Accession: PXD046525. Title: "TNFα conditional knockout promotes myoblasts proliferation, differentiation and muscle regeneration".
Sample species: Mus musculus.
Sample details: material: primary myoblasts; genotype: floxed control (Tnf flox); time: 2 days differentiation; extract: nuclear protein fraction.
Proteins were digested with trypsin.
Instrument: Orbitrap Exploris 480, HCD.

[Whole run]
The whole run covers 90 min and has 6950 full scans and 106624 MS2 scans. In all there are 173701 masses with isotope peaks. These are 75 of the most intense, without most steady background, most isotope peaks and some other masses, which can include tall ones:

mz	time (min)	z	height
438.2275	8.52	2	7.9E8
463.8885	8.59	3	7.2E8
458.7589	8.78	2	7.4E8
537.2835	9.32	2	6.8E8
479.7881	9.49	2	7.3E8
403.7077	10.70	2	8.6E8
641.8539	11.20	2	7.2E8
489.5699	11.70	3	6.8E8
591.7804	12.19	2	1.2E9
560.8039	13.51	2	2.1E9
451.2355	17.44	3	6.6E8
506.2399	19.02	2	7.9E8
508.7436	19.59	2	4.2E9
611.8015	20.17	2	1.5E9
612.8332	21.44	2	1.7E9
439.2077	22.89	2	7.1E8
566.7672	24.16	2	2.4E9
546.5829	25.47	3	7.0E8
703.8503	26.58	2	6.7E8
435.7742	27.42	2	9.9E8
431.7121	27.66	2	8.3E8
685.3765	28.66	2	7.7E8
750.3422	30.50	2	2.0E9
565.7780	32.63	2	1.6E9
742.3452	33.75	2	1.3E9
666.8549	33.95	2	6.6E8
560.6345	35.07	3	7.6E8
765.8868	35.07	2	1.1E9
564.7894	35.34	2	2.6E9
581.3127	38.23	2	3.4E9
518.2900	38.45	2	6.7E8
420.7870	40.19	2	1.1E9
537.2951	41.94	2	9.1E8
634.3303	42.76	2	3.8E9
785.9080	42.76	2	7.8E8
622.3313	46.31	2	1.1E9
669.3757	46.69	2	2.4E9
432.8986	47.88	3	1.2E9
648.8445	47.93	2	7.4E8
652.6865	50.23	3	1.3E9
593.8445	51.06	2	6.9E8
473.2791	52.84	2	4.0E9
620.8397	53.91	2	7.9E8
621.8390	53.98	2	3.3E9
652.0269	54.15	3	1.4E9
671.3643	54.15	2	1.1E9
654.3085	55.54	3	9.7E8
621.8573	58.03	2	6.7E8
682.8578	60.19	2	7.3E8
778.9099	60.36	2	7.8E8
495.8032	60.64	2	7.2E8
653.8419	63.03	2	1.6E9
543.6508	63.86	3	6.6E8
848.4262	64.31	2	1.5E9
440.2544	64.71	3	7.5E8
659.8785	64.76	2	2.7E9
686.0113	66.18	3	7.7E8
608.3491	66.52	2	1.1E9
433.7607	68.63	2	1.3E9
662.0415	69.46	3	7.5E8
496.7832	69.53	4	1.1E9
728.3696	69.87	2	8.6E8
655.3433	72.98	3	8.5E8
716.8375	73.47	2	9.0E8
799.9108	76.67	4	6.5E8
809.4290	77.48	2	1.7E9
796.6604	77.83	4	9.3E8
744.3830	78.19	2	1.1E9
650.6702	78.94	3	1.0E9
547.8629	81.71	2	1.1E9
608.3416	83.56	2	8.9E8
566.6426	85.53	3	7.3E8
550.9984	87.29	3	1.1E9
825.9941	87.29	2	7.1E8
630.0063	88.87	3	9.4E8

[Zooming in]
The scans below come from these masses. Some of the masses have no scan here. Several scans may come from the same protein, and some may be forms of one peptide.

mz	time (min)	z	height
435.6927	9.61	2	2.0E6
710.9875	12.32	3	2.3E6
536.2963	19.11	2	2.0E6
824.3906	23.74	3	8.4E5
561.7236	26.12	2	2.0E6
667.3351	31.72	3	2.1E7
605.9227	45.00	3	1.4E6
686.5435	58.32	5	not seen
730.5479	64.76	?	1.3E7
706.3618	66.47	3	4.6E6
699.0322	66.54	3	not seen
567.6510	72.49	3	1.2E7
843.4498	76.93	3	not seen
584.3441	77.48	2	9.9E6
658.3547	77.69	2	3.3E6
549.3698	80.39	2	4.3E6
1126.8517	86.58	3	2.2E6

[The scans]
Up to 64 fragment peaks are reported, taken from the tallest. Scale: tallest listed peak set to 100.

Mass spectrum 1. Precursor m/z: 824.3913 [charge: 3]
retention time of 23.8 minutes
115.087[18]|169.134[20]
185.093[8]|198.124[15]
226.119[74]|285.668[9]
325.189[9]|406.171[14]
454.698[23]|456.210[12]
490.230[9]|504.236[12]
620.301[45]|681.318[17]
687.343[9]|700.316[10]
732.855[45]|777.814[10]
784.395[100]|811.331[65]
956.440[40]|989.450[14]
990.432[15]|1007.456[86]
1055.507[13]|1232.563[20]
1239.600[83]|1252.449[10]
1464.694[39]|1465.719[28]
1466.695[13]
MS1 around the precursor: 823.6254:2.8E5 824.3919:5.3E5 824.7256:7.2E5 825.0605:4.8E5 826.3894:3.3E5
Explained peaks: y6 687.343, y7 +P 784.395, y9 +GD 956.440, y10 +V 1055.507, y12 +PS 1239.600, y12(2+) 620.301, y14 +PQ 1464.694, y14(2+) 732.855, b8 811.331, b8(2+) 406.171, b9(2+) +P 454.698, b10 +V 1007.456, b10(2+) 504.236, b12 +PQ 1232.563, b10-H2O 989.450, b10-NH3 990.432, b14-NH3(2+) 700.316, int. PS 185.093, int. QP-CO 198.124, int. QP 226.119, int. QPV 325.189, int. PSVGD 456.210
Likeliest peptide: GSGHSQEQPVPQPSVGDPSAPQER (0.90)
Protein: Caskin-2 (Caskin2, Q8VHK1)

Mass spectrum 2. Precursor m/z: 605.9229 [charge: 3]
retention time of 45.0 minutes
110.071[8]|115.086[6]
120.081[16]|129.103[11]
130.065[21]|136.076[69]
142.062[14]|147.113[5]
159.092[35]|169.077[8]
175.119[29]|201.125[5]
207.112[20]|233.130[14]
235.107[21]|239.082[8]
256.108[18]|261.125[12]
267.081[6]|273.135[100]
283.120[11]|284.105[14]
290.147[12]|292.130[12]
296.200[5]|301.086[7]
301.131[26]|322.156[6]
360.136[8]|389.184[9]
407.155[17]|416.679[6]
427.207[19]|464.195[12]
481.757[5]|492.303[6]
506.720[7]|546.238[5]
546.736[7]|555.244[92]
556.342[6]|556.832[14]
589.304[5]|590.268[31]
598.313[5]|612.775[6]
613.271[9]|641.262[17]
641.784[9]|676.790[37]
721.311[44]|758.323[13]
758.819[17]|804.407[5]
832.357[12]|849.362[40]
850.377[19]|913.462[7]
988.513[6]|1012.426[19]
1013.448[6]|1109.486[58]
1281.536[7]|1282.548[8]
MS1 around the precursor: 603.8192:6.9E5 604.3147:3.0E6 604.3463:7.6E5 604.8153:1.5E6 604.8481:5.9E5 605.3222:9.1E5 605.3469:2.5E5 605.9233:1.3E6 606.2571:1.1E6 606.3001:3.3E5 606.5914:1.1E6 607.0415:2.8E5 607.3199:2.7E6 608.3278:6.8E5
Explained peaks: y1 +R 175.119, y2 +D 290.147, y3 +H 427.207, y4 +Y 590.268, y5 +M 721.311, y6 +Q 849.362, y7 +Y 1012.426, y7(2+) 506.720, y8 +P 1109.486, y8(2+) 555.244, y10 +GD 1281.536, y11(2+) +A 676.790, y12(2+) +Y 758.323, b2 +NW 301.131, b3 +Y 464.195, y6-NH3(2+) 416.679, y8-H2O(2+) 546.238, y8-NH3(2+) 546.736, b2-H2O 283.120, b2-NH3 284.105, a2 273.135, int. YA-CO 207.112, int. PY-CO 233.130, int. YA 235.107, int. PY 261.125, int. YQ 292.130, int. PYQ 389.184, int. YAGD 407.155, imm H 110.071, imm Y 136.076, imm W 159.092, y12(2+) M+1 758.819, y10 M+1 1282.548
Likeliest peptide: NWYAGDPYQMYHDR (0.99)
Protein: Large ribosomal subunit protein bL35m (Mrpl35, Q9CQL6)

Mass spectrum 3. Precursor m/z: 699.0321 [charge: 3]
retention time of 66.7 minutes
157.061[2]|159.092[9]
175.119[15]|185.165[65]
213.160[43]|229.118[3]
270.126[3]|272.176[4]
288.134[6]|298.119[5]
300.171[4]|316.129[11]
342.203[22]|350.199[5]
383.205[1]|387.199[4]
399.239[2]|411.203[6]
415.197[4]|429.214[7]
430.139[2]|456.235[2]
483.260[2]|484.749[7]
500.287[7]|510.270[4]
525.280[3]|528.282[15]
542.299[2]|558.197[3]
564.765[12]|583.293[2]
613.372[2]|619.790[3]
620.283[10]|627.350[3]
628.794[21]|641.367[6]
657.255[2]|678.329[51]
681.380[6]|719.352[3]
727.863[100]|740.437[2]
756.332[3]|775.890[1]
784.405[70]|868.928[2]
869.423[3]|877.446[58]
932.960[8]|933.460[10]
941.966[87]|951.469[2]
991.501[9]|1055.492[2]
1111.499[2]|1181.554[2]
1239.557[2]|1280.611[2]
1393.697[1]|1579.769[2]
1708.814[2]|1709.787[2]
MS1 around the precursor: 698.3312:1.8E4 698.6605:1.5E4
Explained peaks: y1 +R 175.119, y3 +PD 387.199, y6(2+) +VGR 350.199, y8(2+) +PD 456.235, y9(2+) +G 484.749, y10(2+) +C(cam) 564.765, y11(2+) +Q 628.794, y12(2+) +V 678.329, y13(2+) +V 727.863, y14(2+) +I 784.405, y15(2+) +W 877.446, y16(2+) +E 941.966, y17(2+) +V 991.501, b2 +LV 213.160, b3 +E 342.203, b4 +W 528.282, b5 +I 641.367, b6 +V 740.437, y5-NH3 583.293, y6-H2O 681.380, y9-NH3 951.469, y10-NH3 1111.499, y11-NH3 1239.557, y11-H2O(2+) 619.790, y11-NH3(2+) 620.283, y13-NH3(2+) 719.352, y14-NH3(2+) 775.890, y15-NH3(2+) 868.928, y16-H2O(2+) 932.960, y16-NH3(2+) 933.460, b4-H2O 510.270, a2 185.165, a4 500.287, a5 613.372, int. VE 229.118, int. WI-CO 272.176, int. EW-CO 288.134, int. EW-H2O 298.119, int. WI 300.171, int. EW 316.129, int. WIV 399.239, int. EWI-H2O 411.203, int. VEW 415.197, int. EWI 429.214, int. C(cam)GPD 430.139, int. PDVGR 525.280, imm W 159.092, y15-NH3(2+) M+1 869.423
Likeliest peptide: LVEWIVVQC(cam)GPDVGRPDR (0.99)
Protein: Transgelin (Tagln, P37804)

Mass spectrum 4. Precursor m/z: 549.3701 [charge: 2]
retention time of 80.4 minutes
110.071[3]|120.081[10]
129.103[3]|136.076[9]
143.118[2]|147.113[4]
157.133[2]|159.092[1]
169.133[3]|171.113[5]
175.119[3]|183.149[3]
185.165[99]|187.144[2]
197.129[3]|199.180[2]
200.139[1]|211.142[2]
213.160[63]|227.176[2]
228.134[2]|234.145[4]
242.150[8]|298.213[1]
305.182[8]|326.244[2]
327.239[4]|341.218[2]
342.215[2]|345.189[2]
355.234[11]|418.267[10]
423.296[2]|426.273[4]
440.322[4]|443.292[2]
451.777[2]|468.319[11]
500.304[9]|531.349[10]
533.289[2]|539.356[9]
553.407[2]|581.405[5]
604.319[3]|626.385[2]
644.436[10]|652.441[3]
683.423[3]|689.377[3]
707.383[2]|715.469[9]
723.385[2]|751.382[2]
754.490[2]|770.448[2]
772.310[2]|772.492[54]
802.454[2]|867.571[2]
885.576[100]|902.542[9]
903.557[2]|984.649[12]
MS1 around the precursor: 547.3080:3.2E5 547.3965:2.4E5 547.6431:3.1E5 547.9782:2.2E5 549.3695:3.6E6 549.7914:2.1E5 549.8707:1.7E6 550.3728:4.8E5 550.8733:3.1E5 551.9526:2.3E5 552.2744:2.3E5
Explained peaks: y1 +K 147.113, y2 +S 234.145, y3 +A 305.182, y4 +L 418.267, y5 +L 531.349, y6 +I 644.436, y7 +A 715.469, y8 +G 772.492, y9 +L 885.576, y9(2+) 443.292, y10 +V 984.649, b2 +IV 213.160, b3 +L 326.244, y1-H2O 129.103, y9-H2O 867.571, a2 185.165, int. LG-CO 143.118, int. LG 171.113, int. IL-CO 199.180, int. IL 227.176, int. LGA 242.150, int. AIL 298.213, int. VLGA 341.218, int. LGAI 355.234
Likeliest peptide: IVLGAILLASK (0.99)
Protein: Cyclin-Y (Ccny, Q8BGU5) (or a close relative)

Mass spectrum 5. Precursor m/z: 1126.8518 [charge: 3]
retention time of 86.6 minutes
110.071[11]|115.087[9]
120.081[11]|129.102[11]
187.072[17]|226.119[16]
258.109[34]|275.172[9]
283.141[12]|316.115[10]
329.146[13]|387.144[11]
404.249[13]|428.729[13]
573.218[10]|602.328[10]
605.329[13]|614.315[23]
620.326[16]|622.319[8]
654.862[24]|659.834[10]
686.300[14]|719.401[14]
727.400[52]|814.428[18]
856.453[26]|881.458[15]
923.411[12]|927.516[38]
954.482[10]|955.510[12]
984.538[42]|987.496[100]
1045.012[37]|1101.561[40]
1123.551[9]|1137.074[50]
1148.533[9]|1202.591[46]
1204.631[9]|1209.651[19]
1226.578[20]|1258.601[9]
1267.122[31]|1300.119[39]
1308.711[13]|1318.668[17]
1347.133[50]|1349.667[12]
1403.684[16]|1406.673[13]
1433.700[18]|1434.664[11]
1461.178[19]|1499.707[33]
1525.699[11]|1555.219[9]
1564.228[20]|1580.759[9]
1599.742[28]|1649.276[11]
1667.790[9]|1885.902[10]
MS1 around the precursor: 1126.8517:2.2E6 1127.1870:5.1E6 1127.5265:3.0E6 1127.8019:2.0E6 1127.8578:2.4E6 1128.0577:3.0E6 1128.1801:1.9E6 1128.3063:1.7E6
Explained peaks: y3 +GAK 275.172, y6 +EFA 622.319, y9 +GED 923.411, y16(2+) 881.458, y18(2+) +PD 987.496, y19(2+) +D 1045.012, y20(2+) +L 1101.561, y21(2+) +A 1137.074, y22(2+) +M 1202.591, y23(2+) +E 1267.122, y24(2+) +C(cam) 1347.133, y25(2+) +L 1403.684, y26(2+) +D 1461.178, y27(2+) +E 1525.699, b2 +GE 187.072, b3 +A 258.109, b4 +A 329.146, b6 +ED 573.218, b7 +L 686.300, y1-H2O 129.102, y23-NH3(2+) 1258.601, int. AED 316.115, imm F 120.081
Likeliest peptide: GEAAEDLC(cam)EMALDPDLLLLRDDGEDEFAGAK (0.99)
Protein: Cell cycle and apoptosis regulator protein 2 (Ccar2, Q8VDP4)

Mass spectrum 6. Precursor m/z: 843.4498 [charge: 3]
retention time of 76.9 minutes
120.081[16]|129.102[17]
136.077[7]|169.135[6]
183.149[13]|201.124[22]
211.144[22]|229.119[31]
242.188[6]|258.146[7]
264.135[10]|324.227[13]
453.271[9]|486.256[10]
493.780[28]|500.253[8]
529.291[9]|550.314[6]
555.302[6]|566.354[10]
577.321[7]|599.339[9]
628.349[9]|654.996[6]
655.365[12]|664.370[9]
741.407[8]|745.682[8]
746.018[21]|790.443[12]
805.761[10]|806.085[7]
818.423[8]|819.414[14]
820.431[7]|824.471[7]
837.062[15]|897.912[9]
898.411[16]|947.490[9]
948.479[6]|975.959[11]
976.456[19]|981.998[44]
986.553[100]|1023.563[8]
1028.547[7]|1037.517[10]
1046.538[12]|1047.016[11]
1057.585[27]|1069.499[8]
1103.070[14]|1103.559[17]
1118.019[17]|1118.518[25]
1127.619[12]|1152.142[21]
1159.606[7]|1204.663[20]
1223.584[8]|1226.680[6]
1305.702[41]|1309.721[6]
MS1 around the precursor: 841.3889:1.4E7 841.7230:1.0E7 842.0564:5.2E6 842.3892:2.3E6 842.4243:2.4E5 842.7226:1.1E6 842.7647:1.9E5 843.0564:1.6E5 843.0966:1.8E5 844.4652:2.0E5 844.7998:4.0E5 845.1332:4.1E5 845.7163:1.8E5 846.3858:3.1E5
Explained peaks: y17(2+) 981.998, y19(2+) +IE 1103.070, y20(2+) +I 1159.606, y21(3+) +P 805.761, b2 +LP 211.144, b3 +I 324.227, b5 +IE 566.354, y18-H2O(2+) 1037.517, a2 183.149
Likeliest peptide: LPIIEPVINEESEGIDHNIQIR (0.60)
Protein: Non-structural maintenance of chromosomes element 4 (Nsmce4a, G3XA30), if the peptide is right

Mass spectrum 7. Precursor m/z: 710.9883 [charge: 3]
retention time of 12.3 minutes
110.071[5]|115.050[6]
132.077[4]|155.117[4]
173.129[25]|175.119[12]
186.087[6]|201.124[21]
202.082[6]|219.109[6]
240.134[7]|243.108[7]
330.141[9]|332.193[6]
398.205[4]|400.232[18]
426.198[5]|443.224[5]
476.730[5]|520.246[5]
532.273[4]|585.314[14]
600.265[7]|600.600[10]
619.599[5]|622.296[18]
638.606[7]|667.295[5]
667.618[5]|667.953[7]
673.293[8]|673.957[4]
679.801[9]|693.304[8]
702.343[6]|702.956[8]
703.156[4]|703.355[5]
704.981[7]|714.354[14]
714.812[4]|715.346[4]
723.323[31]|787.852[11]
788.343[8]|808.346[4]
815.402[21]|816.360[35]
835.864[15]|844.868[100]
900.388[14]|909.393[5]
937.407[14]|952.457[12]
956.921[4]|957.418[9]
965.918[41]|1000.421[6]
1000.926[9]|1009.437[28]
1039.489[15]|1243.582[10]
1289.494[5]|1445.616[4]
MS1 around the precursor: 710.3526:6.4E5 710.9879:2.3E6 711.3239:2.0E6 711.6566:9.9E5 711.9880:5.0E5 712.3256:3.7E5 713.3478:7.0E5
Explained peaks: y1 +R 175.119, y3 +PQ 400.232, y5 +GQ 585.314, y6 +E 714.354, y7 +T 815.402, y8 +H 952.457, y8(2+) 476.730, y9 +S 1039.489, y9(2+) 520.246, y11 +GF 1243.582, y11(2+) 622.296, y12(2+) +D 679.801, y13(2+) +S 723.323, y14(2+) +E 787.852, y15(2+) +G 816.360, y16(2+) +G 844.868, y18(2+) +GQ 937.407, y19(2+) +G 965.918, y20(2+) +S 1009.437, y20(3+) 673.293, b2 +LS 201.124, b5 +GGQ 443.224, y13-NH3(2+) 714.812, y16-H2O(2+) 835.864, y17-NH3(2+) 900.388, y19-H2O(2+) 956.921, y19-NH3(2+) 957.418, y20-H2O(2+) 1000.421, y20-NH3(2+) 1000.926, b3-H2O 240.134, b5-NH3 426.198, a2 173.129, precursor-H2O(3+) 704.981, int. GG 115.050, int. GQ 186.087, int. SGG 202.082, int. GGQ 243.108, int. SGGQ 330.141, imm H 110.071
Likeliest peptide: LSGGQGGESDGFSHTEGQPQR (0.99)
Protein: RNA-binding protein 33 (Rbm33, Q9CXK9)

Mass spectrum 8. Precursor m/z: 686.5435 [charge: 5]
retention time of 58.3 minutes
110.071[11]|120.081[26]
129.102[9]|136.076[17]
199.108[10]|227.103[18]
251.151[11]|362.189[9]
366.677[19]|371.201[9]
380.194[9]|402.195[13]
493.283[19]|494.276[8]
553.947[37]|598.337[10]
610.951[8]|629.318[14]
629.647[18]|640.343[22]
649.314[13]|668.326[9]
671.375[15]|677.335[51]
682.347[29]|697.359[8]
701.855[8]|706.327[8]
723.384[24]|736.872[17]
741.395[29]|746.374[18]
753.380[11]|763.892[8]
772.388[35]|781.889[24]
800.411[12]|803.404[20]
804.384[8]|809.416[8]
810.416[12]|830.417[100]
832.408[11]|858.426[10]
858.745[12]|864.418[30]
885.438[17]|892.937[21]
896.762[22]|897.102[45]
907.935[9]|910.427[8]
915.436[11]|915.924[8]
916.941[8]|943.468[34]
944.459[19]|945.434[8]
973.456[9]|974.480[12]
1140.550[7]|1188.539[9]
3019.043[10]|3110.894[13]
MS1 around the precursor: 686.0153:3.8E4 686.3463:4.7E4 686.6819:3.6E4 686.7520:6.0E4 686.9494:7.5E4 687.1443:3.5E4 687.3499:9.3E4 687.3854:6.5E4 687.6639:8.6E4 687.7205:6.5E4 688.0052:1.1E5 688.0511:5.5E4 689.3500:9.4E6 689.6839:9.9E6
Explained peaks: y4 598.337, y12(2+) 682.347, y13(2+) +Q 746.374, y14(2+) +A 781.889, y15(2+) +P 830.417, y15(3+) 553.947, y17(2+) +PE 943.468, y17(3+) 629.318, y26(3+) 864.418, y27(3+) +P 896.762, b2 +HL 251.151, b3 +E 380.194, b4 +I 493.283, b5 +F 640.343, b6 +T 741.395, b6(2+) 371.201, b15(2+) 736.872, b16(2+) +A 772.388, b18(2+) +PE 885.438, b29(3+) 944.459, b6-H2O 723.384, int. TP 199.108, int. PE 227.103, imm H 110.071, imm F 120.081, imm Y 136.076, y17(3+) M+1 629.647, y27(3+) M+1 897.102
Likeliest peptide: HLEIFTPPGGGHSAAAPEPAQPRPDAGGDFYLR (0.90)
Protein: Forkhead box protein K2 (Foxk2, Q3UCQ1)

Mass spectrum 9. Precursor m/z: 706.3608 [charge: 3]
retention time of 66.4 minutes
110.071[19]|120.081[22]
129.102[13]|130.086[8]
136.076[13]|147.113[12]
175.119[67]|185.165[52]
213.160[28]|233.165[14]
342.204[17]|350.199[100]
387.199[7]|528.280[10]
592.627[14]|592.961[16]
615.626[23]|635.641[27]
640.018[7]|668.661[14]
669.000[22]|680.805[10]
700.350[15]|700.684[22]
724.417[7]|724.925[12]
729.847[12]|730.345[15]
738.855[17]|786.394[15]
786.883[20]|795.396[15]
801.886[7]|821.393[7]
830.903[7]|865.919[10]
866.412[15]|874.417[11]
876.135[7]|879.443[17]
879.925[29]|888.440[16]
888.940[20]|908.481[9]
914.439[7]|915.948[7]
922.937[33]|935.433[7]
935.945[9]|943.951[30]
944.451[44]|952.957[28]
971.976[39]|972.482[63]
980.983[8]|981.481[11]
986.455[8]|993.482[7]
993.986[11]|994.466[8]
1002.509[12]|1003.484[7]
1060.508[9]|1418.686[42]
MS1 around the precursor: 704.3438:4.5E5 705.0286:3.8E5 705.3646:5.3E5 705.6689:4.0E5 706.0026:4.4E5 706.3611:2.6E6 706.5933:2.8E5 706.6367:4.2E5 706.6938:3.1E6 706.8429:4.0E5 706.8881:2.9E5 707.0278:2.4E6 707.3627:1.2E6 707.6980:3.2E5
Explained peaks: y1 +R 175.119, y3 +PD 387.199, y6(2+) +VGR 350.199, y13(2+) 738.855, y14(2+) +I 795.396, y15(2+) +W 888.440, y15(3+) 592.627, y16(2+) +E 952.957, y16(3+) 635.641, y17(3+) +V 668.661, b2 +LV 213.160, b3 +E 342.204, b4 +W 528.280, b12 1418.686, b17(2+) 971.976, y12-NH3(2+) 680.805, y13-H2O(2+) 729.847, y13-NH3(2+) 730.345, y14-H2O(2+) 786.394, y14-NH3(2+) 786.883, y15-NH3(2+) 879.925, y16-H2O(2+) 943.951, y16-NH3(2+) 944.451, y17-H2O(2+) 993.482, y17-NH3(2+) 993.986, a2 185.165, precursor-H2O(3+) 700.350, precursor-NH3(3+) 700.684, y15(3+) M+1 592.961, y17(3+) M+1 669.000, y15(2+) M+1 888.940, b17(2+) M+1 972.482
Likeliest peptide: LVEWIVVQC(cam)GPDVGRPDR with a sodium ion in place of a proton (+21.982 Da) (unlocalised) (0.40)
Protein: Transgelin (Tagln, P37804), if the peptide is right

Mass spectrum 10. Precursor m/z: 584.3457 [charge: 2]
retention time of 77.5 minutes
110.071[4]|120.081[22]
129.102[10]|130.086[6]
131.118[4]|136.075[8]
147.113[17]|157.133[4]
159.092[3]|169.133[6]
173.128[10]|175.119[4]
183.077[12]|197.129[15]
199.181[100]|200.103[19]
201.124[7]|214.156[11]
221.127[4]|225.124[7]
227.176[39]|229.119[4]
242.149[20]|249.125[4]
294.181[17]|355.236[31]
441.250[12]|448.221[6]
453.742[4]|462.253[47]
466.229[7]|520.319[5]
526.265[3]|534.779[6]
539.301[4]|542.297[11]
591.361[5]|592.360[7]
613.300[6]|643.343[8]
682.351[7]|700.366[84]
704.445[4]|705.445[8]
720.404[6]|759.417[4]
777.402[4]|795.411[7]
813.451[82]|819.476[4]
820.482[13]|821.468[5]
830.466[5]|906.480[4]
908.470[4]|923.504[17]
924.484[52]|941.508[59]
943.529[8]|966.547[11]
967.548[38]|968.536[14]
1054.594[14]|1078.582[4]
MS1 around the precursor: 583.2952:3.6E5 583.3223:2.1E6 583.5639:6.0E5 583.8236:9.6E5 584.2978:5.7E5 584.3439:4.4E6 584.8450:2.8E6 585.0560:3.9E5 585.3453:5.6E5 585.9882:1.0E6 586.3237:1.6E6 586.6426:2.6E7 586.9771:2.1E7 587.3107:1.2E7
Explained peaks: no ion series assigned
Likeliest peptide: unassigned

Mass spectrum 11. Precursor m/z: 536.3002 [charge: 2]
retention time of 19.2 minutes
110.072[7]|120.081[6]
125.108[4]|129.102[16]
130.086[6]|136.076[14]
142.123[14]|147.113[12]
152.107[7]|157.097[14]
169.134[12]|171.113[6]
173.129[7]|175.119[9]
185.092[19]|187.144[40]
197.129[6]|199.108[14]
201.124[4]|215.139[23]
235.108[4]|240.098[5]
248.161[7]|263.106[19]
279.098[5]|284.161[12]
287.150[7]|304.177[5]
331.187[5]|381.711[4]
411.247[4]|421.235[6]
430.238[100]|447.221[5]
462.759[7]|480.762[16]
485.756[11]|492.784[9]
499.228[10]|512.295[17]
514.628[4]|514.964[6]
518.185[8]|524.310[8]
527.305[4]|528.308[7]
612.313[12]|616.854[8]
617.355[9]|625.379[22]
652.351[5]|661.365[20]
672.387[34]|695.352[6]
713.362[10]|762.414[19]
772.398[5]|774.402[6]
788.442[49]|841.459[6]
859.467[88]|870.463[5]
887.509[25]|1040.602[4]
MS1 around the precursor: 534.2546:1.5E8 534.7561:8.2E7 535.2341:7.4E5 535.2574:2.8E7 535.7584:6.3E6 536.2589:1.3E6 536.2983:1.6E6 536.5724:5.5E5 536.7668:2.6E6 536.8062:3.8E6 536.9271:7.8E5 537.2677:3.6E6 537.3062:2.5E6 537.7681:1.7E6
Explained peaks: y1 +R 175.119, y3 +HV 411.247, y4 +T 512.295, y5 +I 625.379, y6 +Y 788.442, y7 +V 887.509, y8(2+) +P 492.784, b2 +SP 185.092, b3 +V 284.161, b4 +Y 447.221, a2 157.097, imm H 110.072, imm Y 136.076
Likeliest peptide: SPVYITHVR (0.99)
Protein: Putative gag-pol protein (gag-pol, Q1W5W7)

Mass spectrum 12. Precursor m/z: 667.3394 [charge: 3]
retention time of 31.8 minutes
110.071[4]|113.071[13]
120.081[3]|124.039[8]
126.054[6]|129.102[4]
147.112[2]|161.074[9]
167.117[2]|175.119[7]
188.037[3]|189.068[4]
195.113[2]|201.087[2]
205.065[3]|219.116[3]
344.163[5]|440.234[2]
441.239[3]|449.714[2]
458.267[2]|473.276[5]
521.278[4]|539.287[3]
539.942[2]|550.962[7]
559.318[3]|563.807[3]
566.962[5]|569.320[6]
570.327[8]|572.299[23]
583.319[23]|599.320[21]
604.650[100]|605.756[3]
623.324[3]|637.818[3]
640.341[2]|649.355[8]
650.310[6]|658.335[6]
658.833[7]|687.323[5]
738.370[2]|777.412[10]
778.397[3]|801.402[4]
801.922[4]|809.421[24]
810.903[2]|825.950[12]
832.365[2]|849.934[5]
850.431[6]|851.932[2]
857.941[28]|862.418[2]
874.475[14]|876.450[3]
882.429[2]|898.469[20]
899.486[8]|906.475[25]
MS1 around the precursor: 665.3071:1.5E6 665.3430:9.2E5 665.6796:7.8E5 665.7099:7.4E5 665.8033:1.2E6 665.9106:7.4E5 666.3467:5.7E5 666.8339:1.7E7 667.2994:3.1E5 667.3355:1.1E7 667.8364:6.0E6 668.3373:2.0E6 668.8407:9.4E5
Explained peaks: no ion series assigned
Likeliest peptide: no confident match

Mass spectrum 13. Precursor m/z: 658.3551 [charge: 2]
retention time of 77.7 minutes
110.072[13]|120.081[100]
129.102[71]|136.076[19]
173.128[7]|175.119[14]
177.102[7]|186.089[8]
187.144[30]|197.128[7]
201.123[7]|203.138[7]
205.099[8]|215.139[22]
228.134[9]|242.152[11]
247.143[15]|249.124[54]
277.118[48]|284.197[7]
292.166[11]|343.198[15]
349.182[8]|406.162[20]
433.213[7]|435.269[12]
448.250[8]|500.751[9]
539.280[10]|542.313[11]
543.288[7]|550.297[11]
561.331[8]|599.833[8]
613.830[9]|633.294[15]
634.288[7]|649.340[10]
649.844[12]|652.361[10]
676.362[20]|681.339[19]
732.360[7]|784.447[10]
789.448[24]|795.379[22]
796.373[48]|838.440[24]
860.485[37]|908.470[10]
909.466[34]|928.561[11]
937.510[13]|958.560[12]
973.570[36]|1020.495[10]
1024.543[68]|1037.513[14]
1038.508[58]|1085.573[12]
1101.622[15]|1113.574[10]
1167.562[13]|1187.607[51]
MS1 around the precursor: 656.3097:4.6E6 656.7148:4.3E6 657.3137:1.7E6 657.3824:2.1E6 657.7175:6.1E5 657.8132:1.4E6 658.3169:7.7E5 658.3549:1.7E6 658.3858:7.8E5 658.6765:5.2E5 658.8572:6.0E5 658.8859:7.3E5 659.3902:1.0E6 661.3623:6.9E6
Explained peaks: y8 1024.543, y9 +Y 1187.607, b2 +KY 292.166, b4 +HL 542.313, y1-H2O 129.102, y3-H2O 343.198, b5-H2O 652.361, b7-H2O 937.510, precursor-NH3(2+) 649.844, imm H 110.072, imm Y 136.076
Likeliest peptide: KYHLQERVDK (0.65)
Protein: Choline-phosphate cytidylyltransferase A (Pcyt1a, P49586), if the peptide is right
Likely also present: FEELNMDLFR (2+), giving y1 175.119, b2 277.118, b3 406.162, y3 435.269, y4 550.297, y5 681.339, y6 795.379, y7 908.470, y8 1037.513

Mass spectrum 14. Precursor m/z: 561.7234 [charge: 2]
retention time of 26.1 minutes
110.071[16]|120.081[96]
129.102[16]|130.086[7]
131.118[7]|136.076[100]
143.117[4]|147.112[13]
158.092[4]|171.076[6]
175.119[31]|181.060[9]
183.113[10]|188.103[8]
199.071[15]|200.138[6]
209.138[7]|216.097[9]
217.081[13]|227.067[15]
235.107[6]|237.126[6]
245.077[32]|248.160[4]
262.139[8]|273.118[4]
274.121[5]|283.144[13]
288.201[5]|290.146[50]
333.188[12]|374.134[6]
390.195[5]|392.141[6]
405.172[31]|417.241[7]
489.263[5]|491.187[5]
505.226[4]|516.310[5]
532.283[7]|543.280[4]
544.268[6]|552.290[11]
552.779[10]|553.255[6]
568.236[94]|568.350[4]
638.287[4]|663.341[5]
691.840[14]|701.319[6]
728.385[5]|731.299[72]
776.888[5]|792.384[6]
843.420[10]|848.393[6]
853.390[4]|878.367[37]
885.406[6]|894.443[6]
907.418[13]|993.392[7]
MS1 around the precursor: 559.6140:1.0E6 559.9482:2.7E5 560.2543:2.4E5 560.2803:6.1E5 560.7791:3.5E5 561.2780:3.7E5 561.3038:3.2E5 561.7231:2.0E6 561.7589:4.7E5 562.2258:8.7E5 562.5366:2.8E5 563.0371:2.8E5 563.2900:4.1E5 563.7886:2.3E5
Explained peaks: y1 +R 175.119, y2 +D 290.146, y3 +D 405.172, y4 +Y 568.236, y5 +Y 731.299, y6 +F 878.367, y7 +D 993.392, b2 +ED 245.077, b3 +F 392.141, y1-NH3 158.092, y2-NH3 273.118, b2-H2O 227.067, b3-H2O 374.134, a2 217.081, imm F 120.081, imm Y 136.076
Likeliest peptide: EDFYYDDR (0.99)
Protein: RNA-binding protein 7 (Rbm7, Q9CQT2)

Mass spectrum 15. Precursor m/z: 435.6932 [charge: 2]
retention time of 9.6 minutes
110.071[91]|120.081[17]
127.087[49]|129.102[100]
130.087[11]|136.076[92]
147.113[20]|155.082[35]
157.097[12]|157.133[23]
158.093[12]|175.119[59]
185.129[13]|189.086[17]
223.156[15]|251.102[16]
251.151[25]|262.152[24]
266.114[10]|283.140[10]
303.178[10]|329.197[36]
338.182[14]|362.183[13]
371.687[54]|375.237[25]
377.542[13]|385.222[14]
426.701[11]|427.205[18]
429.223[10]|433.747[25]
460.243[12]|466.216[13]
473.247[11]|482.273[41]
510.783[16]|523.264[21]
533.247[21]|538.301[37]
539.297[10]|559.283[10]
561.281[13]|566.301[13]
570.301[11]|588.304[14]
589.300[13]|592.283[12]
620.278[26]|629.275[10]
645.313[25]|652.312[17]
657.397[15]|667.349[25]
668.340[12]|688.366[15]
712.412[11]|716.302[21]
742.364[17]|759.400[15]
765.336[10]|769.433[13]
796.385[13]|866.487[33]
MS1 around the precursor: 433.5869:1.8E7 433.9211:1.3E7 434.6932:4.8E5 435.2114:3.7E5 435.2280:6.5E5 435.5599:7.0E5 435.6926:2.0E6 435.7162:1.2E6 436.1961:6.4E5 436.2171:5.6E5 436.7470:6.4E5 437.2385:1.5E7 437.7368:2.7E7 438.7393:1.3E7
Explained peaks: y1 +R 175.119, y2 +S 262.152, y4 +GM(ox) 466.216, y5 +Y 629.275, y6 +S 716.302, b2 +GP 155.082, y1-NH3 158.093, y6-CH4SO 652.312, a2 127.087, imm Y 136.076
Likeliest peptide: GPSYGM(ox)SR (0.99)
Protein: Transgelin (Tagln, P37804)
Likely also present: GVQGPPGPTGKPGR (3+), giving b2 157.097, y3 329.197, y7 712.412, y8 769.433, y9 866.487

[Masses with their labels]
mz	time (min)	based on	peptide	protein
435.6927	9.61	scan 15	GPSYGM(ox)SR	Tagln
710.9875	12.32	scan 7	LSGGQGGESDGFSHTEGQPQR	Rbm33
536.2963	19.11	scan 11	SPVYITHVR	gag-pol
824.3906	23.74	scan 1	GSGHSQEQPVPQPSVGDPSAPQER	Caskin2
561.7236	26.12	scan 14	EDFYYDDR	Rbm7
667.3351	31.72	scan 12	unassigned	-
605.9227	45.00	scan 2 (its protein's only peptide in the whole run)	NWYAGDPYQMYHDR	Mrpl35 (rests on one peptide)
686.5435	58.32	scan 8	HLEIFTPPGGGHSAAAPEPAQPRPDAGGDFYLR	Foxk2
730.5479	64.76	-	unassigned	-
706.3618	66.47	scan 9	LVEWIVVQC(cam)GPDVGRPDR with a sodium ion in place of a proton (+21.982 Da) (unlocalised) (only a guess)	Tagln, if the peptide is right
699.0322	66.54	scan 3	LVEWIVVQC(cam)GPDVGRPDR	Tagln
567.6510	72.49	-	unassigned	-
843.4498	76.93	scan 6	LPIIEPVINEESEGIDHNIQIR (uncertain)	Nsmce4a, if the peptide is right
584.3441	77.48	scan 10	unassigned	-
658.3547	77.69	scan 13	KYHLQERVDK (uncertain)	Pcyt1a, if the peptide is right
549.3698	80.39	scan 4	IVLGAILLASK	Ccny (or a close relative)
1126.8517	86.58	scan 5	GEAAEDLC(cam)EMALDPDLLLLRDDGEDEFAGAK	Ccar2

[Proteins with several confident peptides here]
- Scans 3 and 15: 2 peptides of Transgelin (Tagln, P37804). These scans cover residues 5-12 and 30-47 of its 201 residues. Scan 9 may belong here too.